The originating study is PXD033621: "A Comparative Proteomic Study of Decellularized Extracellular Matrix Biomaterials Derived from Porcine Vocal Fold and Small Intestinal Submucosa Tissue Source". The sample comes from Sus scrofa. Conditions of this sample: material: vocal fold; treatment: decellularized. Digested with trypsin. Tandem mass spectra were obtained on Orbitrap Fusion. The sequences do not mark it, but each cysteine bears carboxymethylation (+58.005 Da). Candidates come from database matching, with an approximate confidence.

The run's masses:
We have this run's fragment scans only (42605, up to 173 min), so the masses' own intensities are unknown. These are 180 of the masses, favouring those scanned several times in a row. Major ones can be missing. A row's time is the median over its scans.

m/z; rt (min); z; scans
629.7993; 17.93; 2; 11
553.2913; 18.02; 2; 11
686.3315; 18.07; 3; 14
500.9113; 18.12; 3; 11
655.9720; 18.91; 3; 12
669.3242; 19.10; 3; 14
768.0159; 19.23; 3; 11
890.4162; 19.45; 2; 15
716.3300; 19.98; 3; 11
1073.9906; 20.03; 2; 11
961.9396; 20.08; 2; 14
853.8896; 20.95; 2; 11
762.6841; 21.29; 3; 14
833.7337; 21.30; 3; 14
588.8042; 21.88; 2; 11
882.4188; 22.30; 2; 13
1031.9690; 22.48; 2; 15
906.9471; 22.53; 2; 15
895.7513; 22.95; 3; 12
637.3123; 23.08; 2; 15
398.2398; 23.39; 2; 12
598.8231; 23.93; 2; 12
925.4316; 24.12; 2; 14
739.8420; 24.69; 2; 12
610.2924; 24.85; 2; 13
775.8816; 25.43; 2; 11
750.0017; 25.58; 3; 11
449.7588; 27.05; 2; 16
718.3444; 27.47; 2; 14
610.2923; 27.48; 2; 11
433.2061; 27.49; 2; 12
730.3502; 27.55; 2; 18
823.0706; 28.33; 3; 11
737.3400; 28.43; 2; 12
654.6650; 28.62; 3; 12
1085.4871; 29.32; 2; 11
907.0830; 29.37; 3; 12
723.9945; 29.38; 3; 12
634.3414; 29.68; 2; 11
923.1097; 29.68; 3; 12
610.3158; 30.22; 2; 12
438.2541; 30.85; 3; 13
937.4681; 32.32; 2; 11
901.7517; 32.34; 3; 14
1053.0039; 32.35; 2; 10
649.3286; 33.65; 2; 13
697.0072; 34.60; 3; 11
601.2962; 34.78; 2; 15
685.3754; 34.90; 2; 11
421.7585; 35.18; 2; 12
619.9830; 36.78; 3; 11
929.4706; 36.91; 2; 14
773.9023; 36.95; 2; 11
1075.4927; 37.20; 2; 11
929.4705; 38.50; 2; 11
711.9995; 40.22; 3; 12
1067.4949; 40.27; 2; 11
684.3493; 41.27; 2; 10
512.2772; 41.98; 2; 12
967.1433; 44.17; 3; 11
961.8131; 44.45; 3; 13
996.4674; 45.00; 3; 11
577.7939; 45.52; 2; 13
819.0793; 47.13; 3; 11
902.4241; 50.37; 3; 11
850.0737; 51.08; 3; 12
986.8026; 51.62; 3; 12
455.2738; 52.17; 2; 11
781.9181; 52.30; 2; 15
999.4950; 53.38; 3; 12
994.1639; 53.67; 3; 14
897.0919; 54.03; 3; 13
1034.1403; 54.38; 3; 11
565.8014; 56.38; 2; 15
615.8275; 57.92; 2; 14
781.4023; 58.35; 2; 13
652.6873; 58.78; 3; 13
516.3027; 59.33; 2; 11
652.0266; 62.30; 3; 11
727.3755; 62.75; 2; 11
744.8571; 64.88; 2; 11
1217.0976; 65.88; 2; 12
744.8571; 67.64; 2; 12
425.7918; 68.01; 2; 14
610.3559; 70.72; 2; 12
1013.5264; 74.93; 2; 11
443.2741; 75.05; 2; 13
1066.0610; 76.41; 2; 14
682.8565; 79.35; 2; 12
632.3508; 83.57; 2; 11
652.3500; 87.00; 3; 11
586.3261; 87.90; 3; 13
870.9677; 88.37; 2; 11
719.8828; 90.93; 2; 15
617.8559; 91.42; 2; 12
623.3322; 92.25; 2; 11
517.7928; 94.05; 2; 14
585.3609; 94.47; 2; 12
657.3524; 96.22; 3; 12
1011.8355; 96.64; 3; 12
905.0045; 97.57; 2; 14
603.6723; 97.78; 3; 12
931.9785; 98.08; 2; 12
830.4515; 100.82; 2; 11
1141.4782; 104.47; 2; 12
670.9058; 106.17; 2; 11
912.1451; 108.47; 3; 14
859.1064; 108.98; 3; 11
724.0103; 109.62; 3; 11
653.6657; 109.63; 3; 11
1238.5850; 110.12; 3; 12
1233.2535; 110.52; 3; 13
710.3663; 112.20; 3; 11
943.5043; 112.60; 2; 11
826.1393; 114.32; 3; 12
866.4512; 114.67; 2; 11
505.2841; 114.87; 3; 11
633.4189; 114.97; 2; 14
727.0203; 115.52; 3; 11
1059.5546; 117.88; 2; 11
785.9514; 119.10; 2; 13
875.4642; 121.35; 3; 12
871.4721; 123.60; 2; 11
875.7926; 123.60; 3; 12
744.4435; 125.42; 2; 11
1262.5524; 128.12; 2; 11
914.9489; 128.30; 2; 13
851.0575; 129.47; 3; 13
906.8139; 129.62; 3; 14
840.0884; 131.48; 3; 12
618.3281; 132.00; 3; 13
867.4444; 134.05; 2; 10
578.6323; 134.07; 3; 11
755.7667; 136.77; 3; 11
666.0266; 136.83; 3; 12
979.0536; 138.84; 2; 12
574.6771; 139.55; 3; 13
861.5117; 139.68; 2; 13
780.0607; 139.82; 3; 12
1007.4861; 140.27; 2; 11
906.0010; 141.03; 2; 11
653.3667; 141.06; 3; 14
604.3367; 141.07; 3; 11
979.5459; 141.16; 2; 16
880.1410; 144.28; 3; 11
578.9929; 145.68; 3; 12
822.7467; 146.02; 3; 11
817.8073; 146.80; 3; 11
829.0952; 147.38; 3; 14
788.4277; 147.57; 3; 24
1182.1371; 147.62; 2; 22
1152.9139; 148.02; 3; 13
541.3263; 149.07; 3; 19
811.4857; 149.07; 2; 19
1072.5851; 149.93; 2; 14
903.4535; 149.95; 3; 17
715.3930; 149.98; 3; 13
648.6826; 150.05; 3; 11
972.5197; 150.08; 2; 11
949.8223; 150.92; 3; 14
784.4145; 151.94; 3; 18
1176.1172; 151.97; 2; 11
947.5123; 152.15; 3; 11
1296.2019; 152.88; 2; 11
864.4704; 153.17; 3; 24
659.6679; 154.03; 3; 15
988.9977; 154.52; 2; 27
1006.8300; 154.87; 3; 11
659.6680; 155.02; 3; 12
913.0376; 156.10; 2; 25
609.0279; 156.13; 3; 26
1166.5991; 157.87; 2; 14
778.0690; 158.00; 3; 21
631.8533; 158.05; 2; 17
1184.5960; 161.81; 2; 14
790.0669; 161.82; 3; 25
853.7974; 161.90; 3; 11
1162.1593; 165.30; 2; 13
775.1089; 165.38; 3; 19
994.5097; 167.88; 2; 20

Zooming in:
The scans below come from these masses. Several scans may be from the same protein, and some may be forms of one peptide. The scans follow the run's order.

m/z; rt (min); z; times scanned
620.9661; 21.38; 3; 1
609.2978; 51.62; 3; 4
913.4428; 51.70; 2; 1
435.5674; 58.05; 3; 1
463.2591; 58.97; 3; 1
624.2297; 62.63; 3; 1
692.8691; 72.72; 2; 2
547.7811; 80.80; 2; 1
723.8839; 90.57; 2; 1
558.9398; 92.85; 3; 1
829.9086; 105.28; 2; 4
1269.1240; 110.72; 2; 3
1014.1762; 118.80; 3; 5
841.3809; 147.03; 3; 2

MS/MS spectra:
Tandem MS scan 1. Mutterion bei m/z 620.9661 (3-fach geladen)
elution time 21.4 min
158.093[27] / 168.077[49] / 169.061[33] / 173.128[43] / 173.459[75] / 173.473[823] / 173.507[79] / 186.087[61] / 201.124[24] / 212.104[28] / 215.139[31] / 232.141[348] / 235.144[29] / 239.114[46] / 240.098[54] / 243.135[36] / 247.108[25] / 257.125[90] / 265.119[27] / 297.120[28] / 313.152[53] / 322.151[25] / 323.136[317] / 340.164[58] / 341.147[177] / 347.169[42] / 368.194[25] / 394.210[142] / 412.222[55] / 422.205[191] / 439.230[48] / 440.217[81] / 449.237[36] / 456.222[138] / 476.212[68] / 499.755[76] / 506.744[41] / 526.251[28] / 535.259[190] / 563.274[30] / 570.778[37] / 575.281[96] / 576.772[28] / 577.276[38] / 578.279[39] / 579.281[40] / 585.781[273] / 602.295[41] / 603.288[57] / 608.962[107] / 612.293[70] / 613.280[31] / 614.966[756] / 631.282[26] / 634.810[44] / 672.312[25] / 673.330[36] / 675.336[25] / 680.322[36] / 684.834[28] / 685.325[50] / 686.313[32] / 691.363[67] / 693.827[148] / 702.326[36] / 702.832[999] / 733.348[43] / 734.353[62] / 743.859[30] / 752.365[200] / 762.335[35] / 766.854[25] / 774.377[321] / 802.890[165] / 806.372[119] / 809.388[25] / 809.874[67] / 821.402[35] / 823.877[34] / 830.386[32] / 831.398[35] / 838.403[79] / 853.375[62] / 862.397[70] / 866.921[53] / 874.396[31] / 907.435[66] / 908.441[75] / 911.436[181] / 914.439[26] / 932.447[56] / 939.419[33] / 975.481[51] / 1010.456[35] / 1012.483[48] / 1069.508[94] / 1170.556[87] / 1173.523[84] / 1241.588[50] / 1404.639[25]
Fragment annotation:
232.141: y2+
347.169: y3+
476.212: y4+
575.281: y5+
774.377: y7+
911.436: y8+
456.222: y8++
1012.483: y9+
506.744: y9++
1069.508: y10+
535.259: y10++
1170.556: y11+
585.781: y11++
1241.588: y12+
702.832: y13++
752.365: y14++
802.890: y15++
838.403: y16++
866.921: y17++
578.279: y17+++
186.087: b2+
257.125: b3+
685.325: y6-H2O+
686.313: y6-NH3+
526.251: y10-H2O++
576.772: y11-H2O++
612.293: y12-H2O++
693.827: y13-H2O++
743.859: y14-NH3++
168.077: b2-H2O+
169.061: b2-NH3+
239.114: b3-H2O+
240.098: b3-NH3+
340.164: b4-H2O+
341.147: b4-NH3+
439.230: b5-H2O+
440.217: b5-NH3+
602.295: b6-H2O+
673.330: b7-H2O+
831.398: b9-H2O+
932.447: b10-H2O+
570.778: b12-H2O++
634.810: b13-H2O++
684.834: b14-NH3++
806.372: b16-H2O++
158.093: a2+
614.966: prec-H2O+++
173.128: TV-CO internal
201.124: TV internal
577.276: y11-H2O++ M+1
Peptide: QGATVYATGTHAQVEDGR
Probability: 99%

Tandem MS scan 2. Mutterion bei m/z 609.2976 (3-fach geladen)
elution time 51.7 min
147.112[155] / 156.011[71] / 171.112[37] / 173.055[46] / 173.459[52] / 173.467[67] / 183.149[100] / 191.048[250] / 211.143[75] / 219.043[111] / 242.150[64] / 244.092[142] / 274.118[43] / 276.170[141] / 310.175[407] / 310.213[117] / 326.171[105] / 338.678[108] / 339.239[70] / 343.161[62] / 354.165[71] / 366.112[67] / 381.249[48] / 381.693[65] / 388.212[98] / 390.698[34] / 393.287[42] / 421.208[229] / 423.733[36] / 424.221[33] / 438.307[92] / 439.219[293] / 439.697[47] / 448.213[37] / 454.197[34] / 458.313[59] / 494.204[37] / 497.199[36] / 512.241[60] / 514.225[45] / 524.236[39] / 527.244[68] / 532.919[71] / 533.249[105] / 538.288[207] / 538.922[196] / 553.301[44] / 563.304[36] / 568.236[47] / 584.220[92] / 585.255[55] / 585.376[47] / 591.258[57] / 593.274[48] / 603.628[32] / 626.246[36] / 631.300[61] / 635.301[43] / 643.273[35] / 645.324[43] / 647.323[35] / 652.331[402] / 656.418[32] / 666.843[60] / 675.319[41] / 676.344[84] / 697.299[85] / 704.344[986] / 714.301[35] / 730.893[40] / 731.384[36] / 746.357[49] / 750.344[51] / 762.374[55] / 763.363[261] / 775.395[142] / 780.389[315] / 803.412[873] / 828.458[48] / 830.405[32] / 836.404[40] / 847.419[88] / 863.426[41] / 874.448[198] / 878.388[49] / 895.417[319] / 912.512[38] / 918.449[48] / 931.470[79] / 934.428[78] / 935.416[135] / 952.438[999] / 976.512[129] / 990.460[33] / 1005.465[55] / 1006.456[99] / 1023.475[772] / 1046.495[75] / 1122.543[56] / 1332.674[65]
Fragment annotation:
147.112: y1+
310.175: y2+
439.219: y3+
538.288: y4+
652.331: y5+
780.389: y6+
390.698: y6++
895.417: y7+
448.213: y7++
952.438: y8+
1023.475: y9+
512.241: y9++
1122.543: y10+
1332.674: y12+
666.843: y12++
730.893: y13++
219.043: b2+
366.112: b3+
494.204: b4+
591.258: b5+
704.344: b6+
803.412: b7+
874.448: b8+
931.470: b9+
1046.495: b10+
421.208: y3-H2O+
635.301: y5-NH3+
762.374: y6-H2O+
763.363: y6-NH3+
381.693: y6-H2O++
878.388: y7-NH3+
439.697: y7-NH3++
934.428: y8-H2O+
935.416: y8-NH3+
1005.465: y9-H2O+
1006.456: y9-NH3+
750.344: b14-NH3++
191.048: a2+
676.344: a6+
603.628: prec-NH3+++
171.112: VA internal
173.055: GD internal
183.149: PI-CO internal
211.143: PI internal
244.092: DQ internal
276.170: FK internal
310.213: PIV internal
339.239: KPI internal
343.161: NVE internal
381.249: PIVA internal
438.307: KPIV internal
553.301: PIVAGD internal
Peptide: GCFKPIVAGDQNVEYK
Probability: 99%

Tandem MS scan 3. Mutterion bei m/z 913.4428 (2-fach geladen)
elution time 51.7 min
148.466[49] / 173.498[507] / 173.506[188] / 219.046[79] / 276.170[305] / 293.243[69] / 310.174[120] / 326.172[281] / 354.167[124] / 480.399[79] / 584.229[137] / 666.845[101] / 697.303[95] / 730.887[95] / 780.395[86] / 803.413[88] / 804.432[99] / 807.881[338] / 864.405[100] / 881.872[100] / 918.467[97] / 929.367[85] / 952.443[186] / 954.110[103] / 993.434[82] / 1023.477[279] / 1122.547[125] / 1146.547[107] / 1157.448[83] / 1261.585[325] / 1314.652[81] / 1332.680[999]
The same neutral mass as scan 2, in a different charge state and at about the same time. Recurring here: that scan's y2+, y6+, y8+, y9+, y10+, y12+, y12++ and y13++.
Fragment annotation:
310.174: y2+
780.395: y6+
952.443: y8+
1023.477: y9+
1122.547: y10+
1332.680: y12+
666.845: y12++
730.887: y13++
804.432: y14++
219.046: b2+
803.413: b7+
1314.652: y12-H2O+
276.170: FK internal
Peptide: GCFKPIVAGDQNVEYK
Probability: 99%

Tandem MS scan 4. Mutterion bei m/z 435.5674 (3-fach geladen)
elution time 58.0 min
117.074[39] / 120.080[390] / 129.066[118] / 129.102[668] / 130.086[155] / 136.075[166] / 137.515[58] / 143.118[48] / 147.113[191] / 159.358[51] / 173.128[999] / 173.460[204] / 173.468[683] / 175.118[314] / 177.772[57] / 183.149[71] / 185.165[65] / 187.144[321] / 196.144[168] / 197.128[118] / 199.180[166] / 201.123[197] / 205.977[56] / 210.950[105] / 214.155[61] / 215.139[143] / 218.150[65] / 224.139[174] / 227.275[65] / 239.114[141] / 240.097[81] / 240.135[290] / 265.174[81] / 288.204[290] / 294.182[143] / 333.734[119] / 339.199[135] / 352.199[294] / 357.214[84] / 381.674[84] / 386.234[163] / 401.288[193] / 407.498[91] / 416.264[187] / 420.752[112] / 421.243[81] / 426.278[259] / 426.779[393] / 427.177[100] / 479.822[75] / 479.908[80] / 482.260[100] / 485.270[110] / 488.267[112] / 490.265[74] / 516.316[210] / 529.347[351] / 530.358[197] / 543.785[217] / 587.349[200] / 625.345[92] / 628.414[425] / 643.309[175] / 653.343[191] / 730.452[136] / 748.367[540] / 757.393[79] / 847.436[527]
Fragment annotation:
175.118: y1+
288.204: y2+
401.288: y3+
516.316: y4+
587.349: y5+
294.182: y5++
748.367: y6+
847.436: y7+
488.267: y8++
201.123: b2+
543.785: y9-H2O++
173.128: a2+
357.214: EKV internal
Peptide: SLEKVCADLIR
Probability: 99%

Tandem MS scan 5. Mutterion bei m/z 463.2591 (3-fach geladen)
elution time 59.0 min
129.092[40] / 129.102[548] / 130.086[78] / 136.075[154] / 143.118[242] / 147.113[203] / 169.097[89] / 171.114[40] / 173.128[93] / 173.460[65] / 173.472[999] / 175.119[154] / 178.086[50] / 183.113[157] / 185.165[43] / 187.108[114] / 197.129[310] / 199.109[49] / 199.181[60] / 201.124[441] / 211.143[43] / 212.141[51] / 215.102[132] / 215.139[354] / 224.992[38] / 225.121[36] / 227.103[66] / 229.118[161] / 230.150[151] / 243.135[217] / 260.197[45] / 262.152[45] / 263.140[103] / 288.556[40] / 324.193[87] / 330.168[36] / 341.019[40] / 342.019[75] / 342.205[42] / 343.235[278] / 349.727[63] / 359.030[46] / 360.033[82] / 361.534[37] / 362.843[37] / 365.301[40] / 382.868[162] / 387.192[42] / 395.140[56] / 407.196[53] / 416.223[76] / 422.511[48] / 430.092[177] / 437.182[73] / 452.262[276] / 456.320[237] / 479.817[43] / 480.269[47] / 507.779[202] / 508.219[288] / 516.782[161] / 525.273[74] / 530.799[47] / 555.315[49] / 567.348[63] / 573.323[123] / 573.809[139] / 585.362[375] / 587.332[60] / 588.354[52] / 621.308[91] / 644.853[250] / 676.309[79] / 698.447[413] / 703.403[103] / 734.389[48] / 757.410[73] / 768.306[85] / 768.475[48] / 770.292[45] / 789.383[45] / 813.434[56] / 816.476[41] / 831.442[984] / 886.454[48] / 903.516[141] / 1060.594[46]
Fragment annotation:
175.119: y1+
437.182: y3+
508.219: y4+
621.308: y5+
734.389: y6+
831.442: y7+
416.223: y7++
480.269: y8++
1060.594: y9+
530.799: y9++
587.332: y10++
644.853: y11++
215.102: b2+
813.434: y7-H2O+
187.108: a2+
330.168: DLT internal
343.235: LTK internal
Peptide: VDLTKPLIATCR
Probability: 99%

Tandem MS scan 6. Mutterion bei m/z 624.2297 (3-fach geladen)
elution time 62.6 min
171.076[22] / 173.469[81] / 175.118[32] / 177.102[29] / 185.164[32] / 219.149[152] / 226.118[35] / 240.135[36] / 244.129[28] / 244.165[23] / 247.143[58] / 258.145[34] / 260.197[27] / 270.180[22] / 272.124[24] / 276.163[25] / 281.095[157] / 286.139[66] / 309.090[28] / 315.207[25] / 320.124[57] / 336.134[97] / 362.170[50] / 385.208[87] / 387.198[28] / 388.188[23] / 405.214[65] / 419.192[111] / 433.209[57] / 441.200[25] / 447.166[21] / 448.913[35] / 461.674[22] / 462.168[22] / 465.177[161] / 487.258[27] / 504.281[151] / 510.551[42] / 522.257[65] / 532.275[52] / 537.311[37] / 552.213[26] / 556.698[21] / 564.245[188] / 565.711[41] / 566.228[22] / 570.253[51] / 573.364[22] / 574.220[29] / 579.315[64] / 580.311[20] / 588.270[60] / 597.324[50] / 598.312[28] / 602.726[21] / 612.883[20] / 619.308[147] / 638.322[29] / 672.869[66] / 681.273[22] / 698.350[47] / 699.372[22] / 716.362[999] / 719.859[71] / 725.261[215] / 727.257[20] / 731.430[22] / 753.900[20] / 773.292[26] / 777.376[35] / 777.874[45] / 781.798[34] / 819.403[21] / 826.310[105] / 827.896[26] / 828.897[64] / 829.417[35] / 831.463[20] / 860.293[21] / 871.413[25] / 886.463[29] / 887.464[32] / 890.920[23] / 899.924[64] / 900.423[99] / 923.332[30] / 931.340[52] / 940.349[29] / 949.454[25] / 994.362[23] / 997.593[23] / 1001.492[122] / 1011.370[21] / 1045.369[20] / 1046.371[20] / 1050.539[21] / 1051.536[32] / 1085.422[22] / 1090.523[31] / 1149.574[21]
Fragment annotation:
175.118: y1+
336.134: y2+
465.177: y3+
564.245: y4+
725.261: y5+
826.310: y6+
940.349: y7+
781.798: y12++
309.090: b2+
552.213: b4+
860.293: b6+
931.340: b7+
1045.369: b8+
447.166: y3-H2O+
923.332: y7-NH3+
461.674: y7-H2O++
462.168: y7-NH3++
994.362: y8-NH3+
773.292: y12-NH3++
681.273: b5-H2O+
281.095: a2+
1046.371: b8+ M+1
Peptide: CFDKFCANTCVECR
Probability: 99%
Looks chimeric with: VFDGIPPPYDK, 2+, precursor 624.32. Ions: b2+ 247.143, b3+ 362.170, b4+ 419.192, y4+ 522.257, b5+ 532.275, y5+ 619.308, y6+ 716.362, y8+ 886.463, y9+ 1001.492

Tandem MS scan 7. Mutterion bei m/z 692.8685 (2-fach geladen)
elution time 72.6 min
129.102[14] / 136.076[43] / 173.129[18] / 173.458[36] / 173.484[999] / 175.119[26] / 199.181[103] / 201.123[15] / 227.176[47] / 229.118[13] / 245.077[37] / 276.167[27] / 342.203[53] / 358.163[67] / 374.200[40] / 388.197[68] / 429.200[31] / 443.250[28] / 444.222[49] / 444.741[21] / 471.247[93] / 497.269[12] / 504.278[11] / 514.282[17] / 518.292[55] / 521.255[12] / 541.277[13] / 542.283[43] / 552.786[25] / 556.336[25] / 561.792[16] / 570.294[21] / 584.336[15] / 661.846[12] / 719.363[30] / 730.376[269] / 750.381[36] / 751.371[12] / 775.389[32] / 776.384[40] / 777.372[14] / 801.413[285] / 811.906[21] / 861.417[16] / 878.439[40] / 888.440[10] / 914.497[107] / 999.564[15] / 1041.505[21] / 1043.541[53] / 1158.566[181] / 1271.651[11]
Fragment annotation:
175.119: y1+
276.167: y2+
518.292: y4+
730.376: y6+
801.413: y7+
914.497: y8+
1043.541: y9+
1158.566: y10+
1271.651: y11+
227.176: b2+
342.203: b3+
471.247: b4+
584.336: b5+
199.181: a2+
443.250: a4+
556.336: a5+
201.123: LD-CO internal
229.118: LD internal
245.077: DE internal
358.163: LDE internal
429.200: DEIA internal
Peptide: ILDEIAPDIETR
Probability: 99%

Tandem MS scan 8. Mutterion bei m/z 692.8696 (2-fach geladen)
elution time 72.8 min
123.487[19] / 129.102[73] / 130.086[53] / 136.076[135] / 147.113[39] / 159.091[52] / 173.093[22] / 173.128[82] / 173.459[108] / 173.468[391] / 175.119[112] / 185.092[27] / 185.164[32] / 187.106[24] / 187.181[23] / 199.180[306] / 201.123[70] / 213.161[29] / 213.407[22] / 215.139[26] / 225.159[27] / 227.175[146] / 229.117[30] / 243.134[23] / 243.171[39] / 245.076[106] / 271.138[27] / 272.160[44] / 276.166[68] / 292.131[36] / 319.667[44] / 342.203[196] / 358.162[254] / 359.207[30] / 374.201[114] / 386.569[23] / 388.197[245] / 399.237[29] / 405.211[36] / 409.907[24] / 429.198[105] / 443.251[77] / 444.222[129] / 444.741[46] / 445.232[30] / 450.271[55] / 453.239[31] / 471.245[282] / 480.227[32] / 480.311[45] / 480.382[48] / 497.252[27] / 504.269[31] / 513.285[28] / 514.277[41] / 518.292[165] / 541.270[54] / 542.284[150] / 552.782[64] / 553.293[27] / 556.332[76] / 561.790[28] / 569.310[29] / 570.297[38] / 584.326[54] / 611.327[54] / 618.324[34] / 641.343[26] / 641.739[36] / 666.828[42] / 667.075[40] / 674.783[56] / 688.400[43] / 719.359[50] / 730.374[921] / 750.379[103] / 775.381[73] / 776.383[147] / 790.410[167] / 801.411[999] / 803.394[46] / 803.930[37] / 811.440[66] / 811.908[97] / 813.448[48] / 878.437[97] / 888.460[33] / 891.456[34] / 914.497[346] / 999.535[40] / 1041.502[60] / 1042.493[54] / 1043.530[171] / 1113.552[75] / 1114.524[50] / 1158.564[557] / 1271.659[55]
The same precursor as scan 7 and at about the same time. Recurring here: that scan's y2+, y4+, y6+, y7+, y8+, y9+, y10+ and y11+.
Fragment annotation:
175.119: y1+
276.166: y2+
405.211: y3+
518.292: y4+
730.374: y6+
801.411: y7+
914.497: y8+
1043.530: y9+
1158.564: y10+
1271.659: y11+
227.175: b2+
342.203: b3+
471.245: b4+
584.326: b5+
453.239: b4-H2O+
199.180: a2+
443.251: a4+
556.332: a5+
201.123: LD-CO internal
215.139: EI-CO internal
229.117: LD internal
243.134: EI internal
245.076: DE internal
358.162: LDE internal
429.198: DEIA internal
Peptide: ILDEIAPDIETR
Probability: 99%

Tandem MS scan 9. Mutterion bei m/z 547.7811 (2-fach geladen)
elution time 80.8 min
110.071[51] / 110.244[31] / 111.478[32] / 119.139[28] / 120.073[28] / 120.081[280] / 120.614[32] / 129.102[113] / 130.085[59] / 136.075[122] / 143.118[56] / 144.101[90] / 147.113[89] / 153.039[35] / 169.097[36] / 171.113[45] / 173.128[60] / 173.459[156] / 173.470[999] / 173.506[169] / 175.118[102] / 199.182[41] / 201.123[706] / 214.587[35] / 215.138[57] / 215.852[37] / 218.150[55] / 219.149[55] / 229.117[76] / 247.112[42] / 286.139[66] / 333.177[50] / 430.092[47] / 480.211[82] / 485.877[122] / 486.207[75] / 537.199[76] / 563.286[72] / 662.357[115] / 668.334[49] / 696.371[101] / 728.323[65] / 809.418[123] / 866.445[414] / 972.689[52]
Fragment annotation:
147.113: y1+
218.150: y2+
333.177: y3+
563.286: y5+
662.357: y6+
809.418: y7+
866.445: y8+
229.117: b2+
286.139: b3+
129.102: y1-H2O+
130.085: y1-NH3+
201.123: a2+
143.118: IG-CO internal
171.113: IG internal
120.081: imm(F)
Peptide: DIGFVMVDAK
Probability: 99%

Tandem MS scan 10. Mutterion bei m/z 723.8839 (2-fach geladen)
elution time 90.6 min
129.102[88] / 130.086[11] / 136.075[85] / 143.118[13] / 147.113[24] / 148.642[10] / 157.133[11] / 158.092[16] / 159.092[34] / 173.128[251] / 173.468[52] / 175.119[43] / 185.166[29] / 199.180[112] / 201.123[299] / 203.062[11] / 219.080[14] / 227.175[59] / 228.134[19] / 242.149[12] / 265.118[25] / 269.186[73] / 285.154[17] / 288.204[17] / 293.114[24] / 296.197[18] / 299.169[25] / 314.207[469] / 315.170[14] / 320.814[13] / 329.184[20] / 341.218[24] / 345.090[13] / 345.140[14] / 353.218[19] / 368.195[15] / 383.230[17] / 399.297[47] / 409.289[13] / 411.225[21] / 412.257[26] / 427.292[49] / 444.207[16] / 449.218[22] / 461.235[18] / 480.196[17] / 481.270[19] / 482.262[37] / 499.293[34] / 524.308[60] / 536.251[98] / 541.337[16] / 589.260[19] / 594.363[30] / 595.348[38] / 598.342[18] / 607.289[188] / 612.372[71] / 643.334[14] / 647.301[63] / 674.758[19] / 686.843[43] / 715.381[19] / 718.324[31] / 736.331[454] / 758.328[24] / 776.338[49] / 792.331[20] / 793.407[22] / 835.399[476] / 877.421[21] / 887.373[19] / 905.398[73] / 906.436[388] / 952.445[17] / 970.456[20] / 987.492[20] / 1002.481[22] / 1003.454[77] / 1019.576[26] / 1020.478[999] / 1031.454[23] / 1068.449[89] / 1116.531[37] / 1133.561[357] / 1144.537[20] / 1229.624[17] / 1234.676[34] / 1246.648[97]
Fragment annotation:
175.119: y1+
288.204: y2+
449.218: y3+
536.251: y4+
607.289: y5+
736.331: y6+
835.399: y7+
906.436: y8+
1020.478: y9+
1133.561: y10+
1246.648: y11+
201.123: b2+
314.207: b3+
427.292: b4+
541.337: b5+
612.372: b6+
158.092: y1-NH3+
718.324: y6-H2O+
1003.454: y9-NH3+
1116.531: y10-NH3+
1229.624: y11-NH3+
296.197: b3-H2O+
524.308: b5-NH3+
594.363: b6-H2O+
595.348: b6-NH3+
173.128: a2+
399.297: a4+
199.180: LL-CO internal
227.175: LL internal
228.134: IN internal
285.154: NAV internal
341.218: LIN internal
412.257: LINA internal
Peptide: SLLINAVEASCIR
Probability: 99%

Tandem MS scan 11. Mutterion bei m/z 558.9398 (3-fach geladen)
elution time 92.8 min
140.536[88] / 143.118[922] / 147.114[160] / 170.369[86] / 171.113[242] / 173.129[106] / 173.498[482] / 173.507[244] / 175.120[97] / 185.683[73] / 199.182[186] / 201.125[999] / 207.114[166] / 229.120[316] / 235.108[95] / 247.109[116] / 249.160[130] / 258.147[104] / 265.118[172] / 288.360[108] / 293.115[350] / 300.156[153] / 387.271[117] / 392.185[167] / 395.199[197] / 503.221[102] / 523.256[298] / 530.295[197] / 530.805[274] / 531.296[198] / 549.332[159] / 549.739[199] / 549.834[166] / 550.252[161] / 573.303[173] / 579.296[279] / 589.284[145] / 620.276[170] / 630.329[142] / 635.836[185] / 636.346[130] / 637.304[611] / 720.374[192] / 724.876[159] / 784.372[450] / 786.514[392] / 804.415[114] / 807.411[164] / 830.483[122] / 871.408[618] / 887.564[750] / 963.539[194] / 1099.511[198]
Fragment annotation:
147.114: y1+
395.199: y3+
523.256: y4+
637.304: y5+
784.372: y6+
871.408: y7+
1099.511: y9+
550.252: y9++
171.113: b2+
300.156: b3+
804.415: b7+
573.303: y5-CH4SO+
620.276: y5-NH3+
720.374: y6-CH4SO+
143.118: a2+
392.185: YLD internal
Peptide: GLEYLDLSFNQM(+15.99)TK
Probability: 99%

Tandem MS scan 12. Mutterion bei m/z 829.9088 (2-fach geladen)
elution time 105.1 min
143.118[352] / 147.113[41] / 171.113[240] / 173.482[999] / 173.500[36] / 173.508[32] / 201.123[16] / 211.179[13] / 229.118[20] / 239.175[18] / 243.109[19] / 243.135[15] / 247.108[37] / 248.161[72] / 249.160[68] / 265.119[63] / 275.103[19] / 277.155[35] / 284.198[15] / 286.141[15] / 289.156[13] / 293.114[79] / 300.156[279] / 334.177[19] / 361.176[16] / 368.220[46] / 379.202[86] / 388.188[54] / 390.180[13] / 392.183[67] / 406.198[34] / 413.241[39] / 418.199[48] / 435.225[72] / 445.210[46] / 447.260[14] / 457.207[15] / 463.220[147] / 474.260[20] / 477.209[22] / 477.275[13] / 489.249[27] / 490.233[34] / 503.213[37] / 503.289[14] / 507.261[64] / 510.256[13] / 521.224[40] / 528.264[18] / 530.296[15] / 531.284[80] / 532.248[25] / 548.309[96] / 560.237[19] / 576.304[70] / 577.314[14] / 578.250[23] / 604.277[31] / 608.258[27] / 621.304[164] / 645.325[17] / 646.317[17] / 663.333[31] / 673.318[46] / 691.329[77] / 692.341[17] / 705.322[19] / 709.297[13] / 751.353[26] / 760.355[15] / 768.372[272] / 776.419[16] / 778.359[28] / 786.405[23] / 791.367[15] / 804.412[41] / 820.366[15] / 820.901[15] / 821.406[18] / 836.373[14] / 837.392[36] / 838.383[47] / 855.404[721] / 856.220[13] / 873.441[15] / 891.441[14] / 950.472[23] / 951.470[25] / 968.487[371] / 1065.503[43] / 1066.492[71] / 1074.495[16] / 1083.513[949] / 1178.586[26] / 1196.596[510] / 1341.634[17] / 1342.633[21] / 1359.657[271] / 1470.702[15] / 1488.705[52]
Compared with scan 11, this peptide measures about 15.99 Da lighter. Shared peaks include scan 11's b2+, b3+, b7+ and y1+. Shifted by that mass: scan 11's y3+ to 379.202, y4+ to 507.261, y5+ to 621.304, y6+ to 768.372, y7+ to 855.404.
Fragment annotation:
147.113: y1+
248.161: y2+
379.202: y3+
507.261: y4+
621.304: y5+
768.372: y6+
855.404: y7+
968.487: y8+
1083.513: y9+
1196.596: y10+
1359.657: y11+
1488.705: y12+
171.113: b2+
300.156: b3+
463.220: b4+
576.304: b5+
691.329: b6+
804.412: b7+
891.441: b8+
489.249: y4-H2O+
490.233: y4-NH3+
604.277: y5-NH3+
751.353: y6-NH3+
837.392: y7-H2O+
838.383: y7-NH3+
950.472: y8-H2O+
951.470: y8-NH3+
1065.503: y9-H2O+
1066.492: y9-NH3+
1178.586: y10-H2O+
1342.633: y11-NH3+
1470.702: y12-H2O+
445.210: b4-H2O+
673.318: b6-H2O+
786.405: b7-H2O+
873.441: b8-H2O+
143.118: a2+
435.225: a4+
548.309: a5+
663.333: a6+
776.419: a7+
820.901: prec-H2O++
201.123: LS internal
229.118: LD internal
243.109: NQ internal
243.135: LE internal
249.160: YL-CO internal
265.119: EY-CO internal
275.103: EY-H2O internal
277.155: YL internal
293.114: EY internal
388.188: LEY-H2O internal
390.180: FNQ internal
392.183: YLD internal
406.198: LEY internal
477.209: SFNQ internal
521.224: EYLD internal
821.406: prec-H2O++ M+1
Peptide: GLEYLDLSFNQMTK
Probability: 99%

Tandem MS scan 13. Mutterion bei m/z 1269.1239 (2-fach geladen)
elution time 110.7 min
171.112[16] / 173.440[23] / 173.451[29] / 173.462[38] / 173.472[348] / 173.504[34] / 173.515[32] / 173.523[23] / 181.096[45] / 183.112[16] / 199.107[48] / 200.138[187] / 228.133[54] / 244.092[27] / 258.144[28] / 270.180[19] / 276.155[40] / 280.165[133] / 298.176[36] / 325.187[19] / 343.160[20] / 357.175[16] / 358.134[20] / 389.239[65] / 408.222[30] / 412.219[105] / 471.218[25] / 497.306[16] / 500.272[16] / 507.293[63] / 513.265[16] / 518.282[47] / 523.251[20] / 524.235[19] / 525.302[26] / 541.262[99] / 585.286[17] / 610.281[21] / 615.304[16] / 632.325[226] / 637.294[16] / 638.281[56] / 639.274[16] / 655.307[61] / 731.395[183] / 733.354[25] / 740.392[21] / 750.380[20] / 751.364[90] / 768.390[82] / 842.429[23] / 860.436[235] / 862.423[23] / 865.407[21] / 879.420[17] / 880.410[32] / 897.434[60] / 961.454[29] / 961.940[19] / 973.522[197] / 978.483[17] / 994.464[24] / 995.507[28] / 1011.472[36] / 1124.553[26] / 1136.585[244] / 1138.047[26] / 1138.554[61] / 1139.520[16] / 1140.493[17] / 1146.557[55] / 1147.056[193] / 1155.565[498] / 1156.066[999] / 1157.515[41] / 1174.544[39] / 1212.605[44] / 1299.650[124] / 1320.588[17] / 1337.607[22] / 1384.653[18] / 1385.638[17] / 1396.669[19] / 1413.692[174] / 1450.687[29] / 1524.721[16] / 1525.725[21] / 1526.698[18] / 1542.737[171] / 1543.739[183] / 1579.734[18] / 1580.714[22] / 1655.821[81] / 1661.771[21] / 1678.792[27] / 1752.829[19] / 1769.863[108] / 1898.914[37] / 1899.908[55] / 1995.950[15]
Fragment annotation:
276.155: y2+
389.239: y3+
518.282: y4+
632.325: y5+
731.395: y6+
860.436: y7+
973.522: y8+
1136.585: y9+
1299.650: y10+
1413.692: y11+
1542.737: y12+
1655.821: y13+
1769.863: y14+
1898.914: y15+
1155.565: y19++
228.133: b2+
325.187: b3+
525.302: b5+
768.390: b7+
995.507: b9+
1124.553: b10+
258.144: y2-H2O+
500.272: y4-H2O+
615.304: y5-NH3+
842.429: y7-H2O+
1396.669: y11-NH3+
1524.721: y12-H2O+
1752.829: y14-NH3+
1146.557: y19-H2O++
1147.056: y19-NH3++
408.222: b4-H2O+
507.293: b5-H2O+
750.380: b7-H2O+
751.364: b7-NH3+
865.407: b8-NH3+
978.483: b9-NH3+
1384.653: b12-NH3+
200.138: a2+
497.306: a5+
740.392: a7+
171.112: PT-CO internal
181.096: PT-H2O internal
199.107: PT internal
244.092: NE internal
280.165: PTV-H2O internal
298.176: PTV internal
343.160: VNE internal
357.175: ENL internal
358.134: NEN internal
412.219: PTVN internal
471.218: NENL internal
541.262: PTVNE internal
655.307: PTVNEN internal
1156.066: y19++ M+1
1525.725: y12-H2O+ M+1
1543.739: y12+ M+1
1899.908: y15+ M+1
Peptide: NIPTVNENLENYYLEVNELEK
Probability: 99%

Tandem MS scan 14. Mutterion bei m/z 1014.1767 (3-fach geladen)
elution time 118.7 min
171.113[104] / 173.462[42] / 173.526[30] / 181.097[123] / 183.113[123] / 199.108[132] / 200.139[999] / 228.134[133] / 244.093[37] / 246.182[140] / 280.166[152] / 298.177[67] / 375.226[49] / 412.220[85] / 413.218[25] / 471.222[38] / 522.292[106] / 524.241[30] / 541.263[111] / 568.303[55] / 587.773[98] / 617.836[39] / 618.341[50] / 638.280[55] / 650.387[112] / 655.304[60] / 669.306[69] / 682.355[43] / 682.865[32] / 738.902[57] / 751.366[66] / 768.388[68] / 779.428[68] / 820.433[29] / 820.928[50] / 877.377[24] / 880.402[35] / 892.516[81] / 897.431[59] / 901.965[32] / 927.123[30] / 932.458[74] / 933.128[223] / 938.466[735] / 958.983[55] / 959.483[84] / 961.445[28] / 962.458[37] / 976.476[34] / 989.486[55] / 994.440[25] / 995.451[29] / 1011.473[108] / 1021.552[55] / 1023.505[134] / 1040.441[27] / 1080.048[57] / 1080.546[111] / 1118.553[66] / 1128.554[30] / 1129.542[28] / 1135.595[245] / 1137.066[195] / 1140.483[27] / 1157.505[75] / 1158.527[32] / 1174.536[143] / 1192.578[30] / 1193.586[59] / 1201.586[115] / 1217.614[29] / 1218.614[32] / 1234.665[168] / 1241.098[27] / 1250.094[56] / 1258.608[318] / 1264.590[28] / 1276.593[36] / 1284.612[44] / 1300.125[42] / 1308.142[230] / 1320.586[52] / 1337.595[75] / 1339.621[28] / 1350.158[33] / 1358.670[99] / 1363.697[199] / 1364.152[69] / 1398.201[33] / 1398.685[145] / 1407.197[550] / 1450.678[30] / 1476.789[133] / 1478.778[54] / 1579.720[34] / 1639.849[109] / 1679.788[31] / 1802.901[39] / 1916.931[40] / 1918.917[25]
Compared with scan 13, this peptide measures about 503.28 Da heavier. The peaks in common include scan 13's b2+ and b7+. Moved by the same mass: that scan's y2+ to 779.428 (y6+ here), y3+ to 892.516 (y7+ here), y4+ to 1021.552 (y8+ here), y5+ to 1135.595 (y9+ here), y6+ to 1234.665 (y10+ here).
Fragment annotation:
246.182: y2+
375.226: y3+
522.292: y4+
650.387: y5+
779.428: y6+
892.516: y7+
1021.552: y8+
1135.595: y9+
568.303: y9++
1234.665: y10+
617.836: y10++
1363.697: y11+
682.355: y11++
1476.789: y12+
738.902: y12++
1639.849: y13+
820.433: y13++
1802.901: y14+
901.965: y14++
958.983: y15++
1023.505: y16++
1080.048: y17++
1137.066: y18++
1201.586: y19++
1258.608: y20++
1308.142: y21++
1358.670: y22++
1407.197: y23++
938.466: y23+++
228.134: b2+
768.388: b7+
1128.554: y18-NH3++
1192.578: y19-H2O++
1250.094: y20-NH3++
1350.158: y22-NH3++
1398.685: y23-NH3++
751.366: b7-NH3+
200.139: a2+
171.113: PT-CO internal
181.097: PT-H2O internal
199.108: PT internal
244.093: NE internal
280.166: PTV-H2O internal
298.177: PTV internal
412.220: PTVN internal
471.222: NENL internal
541.263: PTVNE internal
655.304: PTVNEN internal
618.341: y10++ M+1
820.928: y13++ M+1
959.483: y15++ M+1
1080.546: y17++ M+1
Peptide: NIPTVNENLENYYLEVNELEKFEVK
Probability: 99%

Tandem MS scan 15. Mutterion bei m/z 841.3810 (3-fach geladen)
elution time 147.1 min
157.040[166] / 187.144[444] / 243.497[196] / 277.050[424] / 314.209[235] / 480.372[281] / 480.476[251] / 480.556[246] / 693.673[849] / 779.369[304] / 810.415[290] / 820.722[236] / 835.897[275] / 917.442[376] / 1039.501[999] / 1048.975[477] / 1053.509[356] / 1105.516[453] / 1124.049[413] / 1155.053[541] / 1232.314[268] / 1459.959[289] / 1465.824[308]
Fragment annotation:
810.415: y7+
1053.509: y9+
779.369: y13++
917.442: y15++
1039.501: y17++
277.050: b2+
Peptide: CDPAPFYLFDEIDQALDAQHR
Probability: 90%

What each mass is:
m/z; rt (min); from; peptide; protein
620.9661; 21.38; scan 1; QGATVYATGTHAQVEDGR; Pyrroline-5-carboxylate reductase (A0A480MHV6)
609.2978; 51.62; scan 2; GCFKPIVAGDQNVEYK; Four and a half LIM domains protein 1 (F6PXR6)
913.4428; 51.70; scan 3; GCFKPIVAGDQNVEYK; Four and a half LIM domains protein 1 (F6PXR6)
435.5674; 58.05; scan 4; SLEKVCADLIR; RPS20
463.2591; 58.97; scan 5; VDLTKPLIATCR; TST
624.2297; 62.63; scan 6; CFDKFCANTCVECR; Four and a half LIM domains protein 1 (F6PXR6)
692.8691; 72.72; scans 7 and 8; ILDEIAPDIETR; Pyrroline-5-carboxylate reductase (A0A480MHV6)
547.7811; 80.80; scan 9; DIGFVMVDAK; Calsequestrin (A0A8D0UHZ0)
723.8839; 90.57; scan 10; SLLINAVEASCIR; Pyrroline-5-carboxylate reductase (A0A480MHV6)
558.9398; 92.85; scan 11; GLEYLDLSFNQM(+15.99)TK; LUM
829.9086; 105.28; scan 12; GLEYLDLSFNQMTK; LUM
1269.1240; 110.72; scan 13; NIPTVNENLENYYLEVNELEK; LUM
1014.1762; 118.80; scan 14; NIPTVNENLENYYLEVNELEKFEVK; LUM
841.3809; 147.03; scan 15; CDPAPFYLFDEIDQALDAQHR; SMC3

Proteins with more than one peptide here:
- Scans 1, 7, 8 and 10: 3 peptides of Pyrroline-5-carboxylate reductase (A0A480MHV6). These scans cover residues 230-241, 282-299 and 404-416 of its 472 residues.
- Scans 2, 3 and 6: 2 peptides of Four and a half LIM domains protein 1 (F6PXR6). These scans cover residues 75-88 and 147-162 of its 324 residues.
- Scans 11, 12, 13 and 14: 3 peptides of Lumican (LUM, A0A8D1H059). These scans cover residues 197-210 and 280-304 of its 350 residues.